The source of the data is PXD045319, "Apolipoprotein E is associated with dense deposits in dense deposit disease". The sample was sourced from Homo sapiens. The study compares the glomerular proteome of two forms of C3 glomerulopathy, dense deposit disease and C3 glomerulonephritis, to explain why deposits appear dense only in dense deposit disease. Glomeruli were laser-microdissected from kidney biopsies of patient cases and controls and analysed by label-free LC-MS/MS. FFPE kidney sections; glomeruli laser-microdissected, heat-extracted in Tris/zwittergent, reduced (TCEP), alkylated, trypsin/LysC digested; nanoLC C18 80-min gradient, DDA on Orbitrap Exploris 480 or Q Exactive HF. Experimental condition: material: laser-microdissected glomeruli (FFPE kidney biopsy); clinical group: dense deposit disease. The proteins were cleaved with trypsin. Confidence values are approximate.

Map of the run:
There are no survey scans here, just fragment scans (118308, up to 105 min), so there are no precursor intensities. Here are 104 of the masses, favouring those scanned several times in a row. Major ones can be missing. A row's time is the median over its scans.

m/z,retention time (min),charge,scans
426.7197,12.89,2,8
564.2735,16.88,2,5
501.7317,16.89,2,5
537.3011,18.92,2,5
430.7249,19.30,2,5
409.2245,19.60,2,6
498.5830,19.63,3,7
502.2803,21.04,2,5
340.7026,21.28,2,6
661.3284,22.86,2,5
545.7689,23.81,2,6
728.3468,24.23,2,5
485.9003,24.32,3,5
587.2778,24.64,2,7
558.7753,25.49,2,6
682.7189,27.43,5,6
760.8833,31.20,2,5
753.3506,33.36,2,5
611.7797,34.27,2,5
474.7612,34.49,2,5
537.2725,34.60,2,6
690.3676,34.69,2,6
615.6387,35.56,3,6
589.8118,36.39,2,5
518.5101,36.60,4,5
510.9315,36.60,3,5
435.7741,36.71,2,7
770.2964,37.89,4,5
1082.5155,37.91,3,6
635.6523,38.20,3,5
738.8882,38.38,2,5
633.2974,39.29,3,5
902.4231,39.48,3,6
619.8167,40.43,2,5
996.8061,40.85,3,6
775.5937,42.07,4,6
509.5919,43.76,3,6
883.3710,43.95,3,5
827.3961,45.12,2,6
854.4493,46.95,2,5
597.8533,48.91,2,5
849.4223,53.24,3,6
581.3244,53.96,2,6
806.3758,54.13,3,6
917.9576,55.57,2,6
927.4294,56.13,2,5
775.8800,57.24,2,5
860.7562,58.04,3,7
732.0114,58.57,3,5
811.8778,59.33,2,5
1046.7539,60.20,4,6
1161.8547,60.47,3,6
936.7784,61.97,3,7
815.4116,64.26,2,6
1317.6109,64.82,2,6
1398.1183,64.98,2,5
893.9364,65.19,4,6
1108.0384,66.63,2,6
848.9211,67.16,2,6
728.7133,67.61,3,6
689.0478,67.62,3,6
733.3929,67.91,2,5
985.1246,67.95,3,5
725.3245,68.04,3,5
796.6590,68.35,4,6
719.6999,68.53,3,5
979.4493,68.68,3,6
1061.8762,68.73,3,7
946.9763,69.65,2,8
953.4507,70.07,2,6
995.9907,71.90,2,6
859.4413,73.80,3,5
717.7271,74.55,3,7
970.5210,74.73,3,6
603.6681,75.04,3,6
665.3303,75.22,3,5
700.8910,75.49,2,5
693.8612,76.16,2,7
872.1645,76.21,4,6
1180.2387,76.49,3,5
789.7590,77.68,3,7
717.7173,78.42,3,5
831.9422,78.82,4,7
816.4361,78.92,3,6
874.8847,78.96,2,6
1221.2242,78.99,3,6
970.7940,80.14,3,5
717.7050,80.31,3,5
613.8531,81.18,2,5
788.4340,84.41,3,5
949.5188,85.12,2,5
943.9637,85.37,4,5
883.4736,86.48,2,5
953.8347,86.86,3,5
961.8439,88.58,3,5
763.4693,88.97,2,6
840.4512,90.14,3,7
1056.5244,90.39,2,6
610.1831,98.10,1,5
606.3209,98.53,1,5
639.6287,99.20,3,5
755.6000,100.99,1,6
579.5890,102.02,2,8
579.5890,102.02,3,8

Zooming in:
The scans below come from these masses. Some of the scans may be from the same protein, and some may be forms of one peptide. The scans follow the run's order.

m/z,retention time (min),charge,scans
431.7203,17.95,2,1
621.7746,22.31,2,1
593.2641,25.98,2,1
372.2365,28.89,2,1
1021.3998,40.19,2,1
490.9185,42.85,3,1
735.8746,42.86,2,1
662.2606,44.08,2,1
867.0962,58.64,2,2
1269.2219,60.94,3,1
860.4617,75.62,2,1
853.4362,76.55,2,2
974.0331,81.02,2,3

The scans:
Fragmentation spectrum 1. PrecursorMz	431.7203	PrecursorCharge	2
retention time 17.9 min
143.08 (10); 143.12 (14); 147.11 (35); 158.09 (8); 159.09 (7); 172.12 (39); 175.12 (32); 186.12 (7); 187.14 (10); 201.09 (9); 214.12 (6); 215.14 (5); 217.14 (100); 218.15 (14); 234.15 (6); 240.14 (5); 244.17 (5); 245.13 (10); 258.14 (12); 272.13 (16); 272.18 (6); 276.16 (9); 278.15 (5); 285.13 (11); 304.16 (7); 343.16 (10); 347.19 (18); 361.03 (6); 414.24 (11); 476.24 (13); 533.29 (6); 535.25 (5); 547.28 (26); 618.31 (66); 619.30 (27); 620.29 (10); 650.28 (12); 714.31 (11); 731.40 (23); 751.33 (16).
Labelled peaks: internal AA (143.08); y(1) (147.11); internal AE (201.09); a(2) (217.14); b(2) (245.13); y(2)-H2O (258.14); internal AAE (272.13); y(2) (276.16); internal AAEA (343.16); y(3) (347.19); y(4) (476.24); y(5) (547.28); y(6) (618.31); y(7) (731.40)
Call: MIAAEAEK
ID confidence: 99%
Could also be: none
Protein: Podocin (NPHS2, Q9NP85)

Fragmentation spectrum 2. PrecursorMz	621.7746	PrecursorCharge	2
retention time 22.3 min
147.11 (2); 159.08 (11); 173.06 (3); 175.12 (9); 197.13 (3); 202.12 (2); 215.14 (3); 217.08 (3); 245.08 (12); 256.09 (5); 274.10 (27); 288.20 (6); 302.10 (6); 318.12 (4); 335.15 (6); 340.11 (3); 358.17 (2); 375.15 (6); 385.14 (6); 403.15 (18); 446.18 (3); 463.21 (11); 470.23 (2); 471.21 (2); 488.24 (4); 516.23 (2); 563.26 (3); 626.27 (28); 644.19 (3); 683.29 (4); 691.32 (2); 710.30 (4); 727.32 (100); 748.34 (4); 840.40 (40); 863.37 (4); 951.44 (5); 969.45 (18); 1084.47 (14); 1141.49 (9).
Labelled peaks: b(2) (159.08); internal GD (173.06); y(1) (175.12); internal IT-H2O (197.13); internal IT (215.14); internal DE-CO (217.08); internal DE (245.08); b(3)-H2O (256.09); b(3) (274.10); internal GDE (302.10); y(2)-NH3 (318.12); y(2) (335.15); a(4) (375.15); b(4)-H2O (385.14); b(4) (403.15); y(3)-NH3 (446.18); y(3) (463.21); a(5) (488.24); b(5) (516.23); y(4) (626.27); y(5)-NH3 (710.30); y(5) (727.32); y(6) (840.40); y(7)-H2O (951.44); y(7) (969.45); y(8) (1084.47); y(9) (1141.49)
Call: TGDEITYQC(cam)R
ID confidence: 99%
Could also be: none
Protein: Complement factor H (CFH, P08603)

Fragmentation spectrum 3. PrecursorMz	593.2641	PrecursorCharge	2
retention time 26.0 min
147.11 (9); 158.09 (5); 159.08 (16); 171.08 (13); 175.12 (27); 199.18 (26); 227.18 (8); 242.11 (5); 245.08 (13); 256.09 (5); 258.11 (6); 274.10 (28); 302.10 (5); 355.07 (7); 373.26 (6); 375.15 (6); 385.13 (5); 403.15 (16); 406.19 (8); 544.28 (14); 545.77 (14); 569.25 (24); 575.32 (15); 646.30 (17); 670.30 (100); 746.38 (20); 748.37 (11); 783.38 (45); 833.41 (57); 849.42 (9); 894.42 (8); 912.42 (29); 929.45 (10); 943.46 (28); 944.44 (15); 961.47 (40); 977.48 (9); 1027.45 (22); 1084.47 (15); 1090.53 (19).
Relative to scan 2, the neutral mass is about 57.02 Da lighter. Recurring here: scan 2's b(2), b(3), b(4) and y(1). Moved by the same mass: scan 2's y(3) to 406.19, y(4) to 569.25, y(5) to 670.30, y(6) to 783.38, y(7) to 912.42.
Labelled peaks: y(1)-NH3 (158.09); b(2) (159.08); y(1) (175.12); internal DE (245.08); b(3)-H2O (256.09); b(3) (274.10); internal GDE (302.10); a(4) (375.15); b(4)-H2O (385.13); b(4) (403.15); y(3) (406.19); y(4) (569.25); y(5) (670.30); y(6) (783.38); y(7)-H2O (894.42); y(7) (912.42); y(8) (1027.45); y(9) (1084.47)
Call: TGDEITYQCR
ID confidence: 99%
Could also be: none
Protein: Complement factor H (CFH, P08603)

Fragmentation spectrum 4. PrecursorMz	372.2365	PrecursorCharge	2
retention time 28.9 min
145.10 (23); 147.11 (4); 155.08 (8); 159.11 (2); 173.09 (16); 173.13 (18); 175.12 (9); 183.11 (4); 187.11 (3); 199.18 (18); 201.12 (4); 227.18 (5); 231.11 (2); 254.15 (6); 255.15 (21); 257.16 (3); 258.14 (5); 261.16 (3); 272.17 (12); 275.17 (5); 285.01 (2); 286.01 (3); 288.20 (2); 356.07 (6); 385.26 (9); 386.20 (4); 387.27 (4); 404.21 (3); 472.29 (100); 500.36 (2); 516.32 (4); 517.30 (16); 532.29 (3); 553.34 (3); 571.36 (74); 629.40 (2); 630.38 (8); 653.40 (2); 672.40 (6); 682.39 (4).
Labelled peaks: y(1) (147.11); y(2)-NH3 (187.11); a(2) (199.18); b(2) (227.18); y(3)-H2O (257.16); y(3)-NH3 (258.14); y(3) (275.17); y(4)-H2O (386.20); y(4) (404.21); y(5) (517.30); y(6) (630.38)
Call: ILIEAGK
ID confidence: 99%
Could also be: none
Protein: Chloride channel CLIC-like protein 1 (CLCC1, Q96S66)

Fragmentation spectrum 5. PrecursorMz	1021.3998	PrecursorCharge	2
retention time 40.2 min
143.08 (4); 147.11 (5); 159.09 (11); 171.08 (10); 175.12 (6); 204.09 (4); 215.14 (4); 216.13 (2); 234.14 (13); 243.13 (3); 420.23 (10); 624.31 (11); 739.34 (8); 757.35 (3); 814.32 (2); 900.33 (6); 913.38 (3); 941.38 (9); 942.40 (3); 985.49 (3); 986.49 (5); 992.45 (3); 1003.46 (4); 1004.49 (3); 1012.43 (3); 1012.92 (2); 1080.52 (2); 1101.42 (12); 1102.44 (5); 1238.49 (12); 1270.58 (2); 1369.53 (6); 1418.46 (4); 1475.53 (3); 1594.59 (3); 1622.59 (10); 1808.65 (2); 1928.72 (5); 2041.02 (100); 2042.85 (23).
Labelled peaks: y(1) (147.11); imm(W) (159.09); a(2) (215.14); y(2)-H2O (216.13); y(2) (234.14); b(2) (243.13); y(3) (420.23); y(5) (624.31); y(6) (739.34); y(13)²⁺ (814.32); y(15)²⁺ (900.33); a(8) (913.38); b(8) (941.38); y(9) (1101.42); y(10) (1238.49); y(11) (1369.53); b(12) (1418.46); b(13) (1475.53); a(14) (1594.59); b(14) (1622.59); b(15) (1808.65); y(16) (1928.72)
Call: IEGDEEMHC(cam)SDDGFWSK
ID confidence: 99%
Could also be: none
Protein: Complement factor H (CFH, P08603)

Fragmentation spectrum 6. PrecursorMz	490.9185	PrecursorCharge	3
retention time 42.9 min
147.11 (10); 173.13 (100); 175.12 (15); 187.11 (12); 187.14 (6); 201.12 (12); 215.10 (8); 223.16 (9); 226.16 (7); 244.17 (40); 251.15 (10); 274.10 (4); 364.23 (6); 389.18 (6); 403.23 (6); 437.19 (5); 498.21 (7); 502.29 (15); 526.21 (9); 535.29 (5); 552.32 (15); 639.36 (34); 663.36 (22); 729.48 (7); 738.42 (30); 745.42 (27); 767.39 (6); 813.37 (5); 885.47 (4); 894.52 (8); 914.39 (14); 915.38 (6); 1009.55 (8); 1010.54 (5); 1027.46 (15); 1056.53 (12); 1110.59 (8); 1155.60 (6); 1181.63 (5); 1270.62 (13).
Labelled peaks: y(1) (147.11); a(2) (173.13); internal DV-CO (187.11); b(2) (201.12); internal DV (215.10); y(2)-H2O (226.16); y(2) (244.17); internal PGYA (389.18); y(7) (745.42); y(10) (1056.53); y(11) (1155.60); y(12) (1270.62)
Call: SIDVACHPGYALPK
ID confidence: 90%
Could also be: none
Protein: Complement factor H (CFH, P08603)

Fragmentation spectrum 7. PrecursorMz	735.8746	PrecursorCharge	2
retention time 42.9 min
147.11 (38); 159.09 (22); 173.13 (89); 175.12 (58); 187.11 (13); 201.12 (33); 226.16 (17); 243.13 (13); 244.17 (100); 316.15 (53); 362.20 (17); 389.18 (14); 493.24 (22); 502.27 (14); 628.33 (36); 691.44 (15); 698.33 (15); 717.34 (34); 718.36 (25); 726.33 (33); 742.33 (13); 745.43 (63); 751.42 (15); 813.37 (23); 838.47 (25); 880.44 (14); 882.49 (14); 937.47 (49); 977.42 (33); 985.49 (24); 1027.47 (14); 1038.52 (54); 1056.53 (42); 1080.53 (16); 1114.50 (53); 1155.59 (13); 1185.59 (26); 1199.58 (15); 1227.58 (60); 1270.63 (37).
Same neutral mass as scan 6, in a different charge state and at about the same time. Recurring here: scan 6's b(2), y(1), y(2), y(7), y(10), y(11) and y(12).
Labelled peaks: y(1) (147.11); a(2) (173.13); b(2) (201.12); y(2)-H2O (226.16); y(2) (244.17); b(3) (316.15); internal PGYA (389.18); y(9)²⁺ (493.24); internal PGYAL (502.27); a(7) (698.33); b(7) (726.33); y(7) (745.43); y(8) (882.49); y(9) (985.49); y(10) (1056.53); b(11) (1114.50); y(11) (1155.59); a(12) (1199.58); b(12) (1227.58); y(12) (1270.63)
Call: SIDVACHPGYALPK
ID confidence: 99%
Could also be: none
Protein: Complement factor H (CFH, P08603)

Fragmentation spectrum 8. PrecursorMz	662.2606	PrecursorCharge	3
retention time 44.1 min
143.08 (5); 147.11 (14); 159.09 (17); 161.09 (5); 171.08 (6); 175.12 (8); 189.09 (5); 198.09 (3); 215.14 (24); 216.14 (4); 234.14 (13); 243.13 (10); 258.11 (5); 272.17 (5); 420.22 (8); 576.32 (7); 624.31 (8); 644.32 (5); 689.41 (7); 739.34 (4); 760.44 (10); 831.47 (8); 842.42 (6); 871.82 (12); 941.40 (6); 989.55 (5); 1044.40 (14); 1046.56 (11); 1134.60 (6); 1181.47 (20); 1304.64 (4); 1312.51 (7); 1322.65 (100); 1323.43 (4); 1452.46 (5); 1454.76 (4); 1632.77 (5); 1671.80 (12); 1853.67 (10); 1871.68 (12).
Against scan 5, the neutral mass is about 57.03 Da lighter. The peaks in common include scan 5's b(2), y(1), y(2), y(3), y(5) and y(6). Shifted by that mass, divided by the ion's charge: that scan's y(9) to 1044.40, y(10) to 1181.47, y(11) to 1312.51, y(15)²⁺ to 871.82, y(16) to 1871.68.
Labelled peaks: y(1) (147.11); imm(W) (159.09); a(2) (215.14); y(2) (234.14); b(2) (243.13); y(3) (420.22); y(5) (624.31); y(6) (739.34); y(15)²⁺ (871.82); y(8) (941.40); y(9) (1044.40); y(10) (1181.47); y(11) (1312.51); y(16)-H2O (1853.67); y(16) (1871.68)
Call: IEGDEEMHCSDDGFWSK
ID confidence: 99%
Could also be: none
Protein: Complement factor H (CFH, P08603)

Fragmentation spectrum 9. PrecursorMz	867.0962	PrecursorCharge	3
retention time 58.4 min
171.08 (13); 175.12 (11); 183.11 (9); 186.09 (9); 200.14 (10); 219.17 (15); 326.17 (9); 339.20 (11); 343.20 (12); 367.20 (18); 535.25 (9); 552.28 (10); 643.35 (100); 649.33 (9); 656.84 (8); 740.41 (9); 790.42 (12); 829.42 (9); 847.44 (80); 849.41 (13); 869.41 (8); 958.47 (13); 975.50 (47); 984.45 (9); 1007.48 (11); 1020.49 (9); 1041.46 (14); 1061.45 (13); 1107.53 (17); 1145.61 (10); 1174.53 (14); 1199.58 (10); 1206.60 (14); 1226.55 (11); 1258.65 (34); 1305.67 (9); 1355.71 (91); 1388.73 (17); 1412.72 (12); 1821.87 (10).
Labelled peaks: y(1) (175.12); b(11)²⁺ (656.84); b(7) (829.42); y(10) (1061.45); y(11) (1174.53); b(10) (1199.58)
Call: RFPEDLAQQNLIISNTEAPGDDR
ID confidence: 90%
Could also be: none
Protein: Desmocollin-3 (DSC3, Q14574), a common contaminant

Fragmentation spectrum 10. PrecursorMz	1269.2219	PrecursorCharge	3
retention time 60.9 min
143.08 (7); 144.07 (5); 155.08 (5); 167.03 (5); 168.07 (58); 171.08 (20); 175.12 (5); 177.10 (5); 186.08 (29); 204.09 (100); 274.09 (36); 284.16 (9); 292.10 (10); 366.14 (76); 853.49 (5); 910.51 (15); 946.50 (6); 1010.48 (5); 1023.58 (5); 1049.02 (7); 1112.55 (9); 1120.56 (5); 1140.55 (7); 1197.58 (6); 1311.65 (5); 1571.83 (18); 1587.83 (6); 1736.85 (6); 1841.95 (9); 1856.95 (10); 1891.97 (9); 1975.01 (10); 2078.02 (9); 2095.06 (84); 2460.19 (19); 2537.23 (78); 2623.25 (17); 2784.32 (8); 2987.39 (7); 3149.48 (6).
Labelled peaks: nothing assigned
Call: unidentified

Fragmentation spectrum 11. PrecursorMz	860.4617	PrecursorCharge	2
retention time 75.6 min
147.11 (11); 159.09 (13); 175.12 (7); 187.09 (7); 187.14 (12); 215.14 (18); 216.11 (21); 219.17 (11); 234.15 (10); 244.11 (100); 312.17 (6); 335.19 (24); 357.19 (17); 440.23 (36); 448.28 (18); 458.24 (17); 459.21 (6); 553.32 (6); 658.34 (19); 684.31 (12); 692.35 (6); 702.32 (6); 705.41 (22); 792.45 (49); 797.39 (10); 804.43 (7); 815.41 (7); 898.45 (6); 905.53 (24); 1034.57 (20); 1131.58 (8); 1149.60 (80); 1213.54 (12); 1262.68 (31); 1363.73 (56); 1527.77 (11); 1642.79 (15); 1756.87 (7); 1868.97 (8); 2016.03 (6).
Labelled peaks: y(1) (147.11); imm(W) (159.09); internal IT-CO (187.14); internal IT (215.14); a(2) (216.11); y(2) (234.15); b(2) (244.11); y(3) (335.19); b(3) (357.19); b(4)-H2O (440.23); y(4) (448.28); b(4) (458.24); internal TIDE (459.21); b(5)-H2O (553.32); y(7) (705.41); y(8) (792.45); y(9) (905.53); y(10) (1034.57); y(11)-H2O (1131.58); y(11) (1149.60); y(12) (1262.68); y(13) (1363.73)
Call: GWITIDEISGSIITSK
ID confidence: 99%
Could also be: none
Protein: Desmocollin-3 (DSC3, Q14574), a common contaminant

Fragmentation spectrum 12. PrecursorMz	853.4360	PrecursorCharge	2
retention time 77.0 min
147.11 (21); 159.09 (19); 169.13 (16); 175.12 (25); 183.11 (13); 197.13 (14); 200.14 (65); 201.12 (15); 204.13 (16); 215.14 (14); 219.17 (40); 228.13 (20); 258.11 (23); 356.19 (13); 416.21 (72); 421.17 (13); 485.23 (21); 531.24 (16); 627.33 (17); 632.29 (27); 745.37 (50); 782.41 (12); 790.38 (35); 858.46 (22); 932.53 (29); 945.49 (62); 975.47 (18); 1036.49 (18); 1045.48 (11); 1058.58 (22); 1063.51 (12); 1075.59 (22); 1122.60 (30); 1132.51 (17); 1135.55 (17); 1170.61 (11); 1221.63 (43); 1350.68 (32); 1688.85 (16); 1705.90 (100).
Labelled peaks: y(1) (147.11); internal LS-H2O (183.11); internal LT-H2O (197.13); a(2) (200.14); internal LS (201.12); y(2) (204.13); internal LT (215.14); b(2) (228.13); internal QE (258.11); b(3) (356.19); y(4) (416.21); internal QEY (421.17); b(4) (485.23); y(5) (531.24); y(6) (632.29); y(7) (745.37); y(8) (858.46); y(9) (945.49); y(10) (1058.58); y(11) (1221.63); y(12) (1350.68)
Call: NIQEYLSILTDPDGK
ID confidence: 99%
Could also be: none
Protein: Apolipoprotein B-100 (APOB, P04114)

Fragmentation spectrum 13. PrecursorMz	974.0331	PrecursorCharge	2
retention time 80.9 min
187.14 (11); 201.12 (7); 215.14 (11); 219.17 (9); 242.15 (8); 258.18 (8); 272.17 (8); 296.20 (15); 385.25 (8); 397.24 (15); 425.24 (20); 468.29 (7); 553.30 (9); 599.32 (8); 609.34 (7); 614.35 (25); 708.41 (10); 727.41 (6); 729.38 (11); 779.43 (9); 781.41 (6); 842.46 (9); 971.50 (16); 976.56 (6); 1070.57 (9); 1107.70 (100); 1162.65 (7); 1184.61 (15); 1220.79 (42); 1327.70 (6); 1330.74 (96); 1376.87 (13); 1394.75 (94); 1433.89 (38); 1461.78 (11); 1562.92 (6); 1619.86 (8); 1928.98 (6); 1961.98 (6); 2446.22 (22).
Labelled peaks: a(2) (187.14); b(2) (215.14); b(4) (385.25); b(6)-H2O (599.32); y(10) (1162.65); y(12) (1330.74); y(13) (1461.78); y(15) (1619.86)
Call: TILGTMPAFEVSLQALQK
ID confidence: 90%
Could also be: none
Protein: Apolipoprotein B-100 (APOB, P04114)

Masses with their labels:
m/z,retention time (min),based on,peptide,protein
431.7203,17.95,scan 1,MIAAEAEK,NPHS2
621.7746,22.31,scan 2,TGDEITYQC(cam)R,CFH
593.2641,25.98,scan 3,TGDEITYQCR,CFH
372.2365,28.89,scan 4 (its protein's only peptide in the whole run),ILIEAGK,CLCC1 (rests on one peptide)
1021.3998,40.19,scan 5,IEGDEEMHC(cam)SDDGFWSK,CFH
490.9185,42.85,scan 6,SIDVACHPGYALPK,CFH
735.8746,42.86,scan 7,SIDVACHPGYALPK,CFH
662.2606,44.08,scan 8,IEGDEEMHCSDDGFWSK,CFH
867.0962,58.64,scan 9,RFPEDLAQQNLIISNTEAPGDDR,"DSC3, a contaminant"
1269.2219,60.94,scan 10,no label,-
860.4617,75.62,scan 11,GWITIDEISGSIITSK,"DSC3, a contaminant"
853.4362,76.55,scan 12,NIQEYLSILTDPDGK,APOB
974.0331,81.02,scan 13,TILGTMPAFEVSLQALQK,APOB

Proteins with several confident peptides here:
- Scans 2, 3, 5, 6, 7 and 8: 3 peptides of Complement factor H (CFH, P08603). These scans cover residues 184-200, 286-295 and 411-424 of its 1231 residues.
- Scans 9 and 11: 2 peptides of Desmocollin-3 (DSC3, Q14574), a common contaminant. These scans cover residues 516-531 and 722-744 of its 896 residues.
- Scans 12 and 13: 2 peptides of Apolipoprotein B-100 (APOB, P04114). These scans cover residues 2592-2609 and 4447-4461 of its 4563 residues.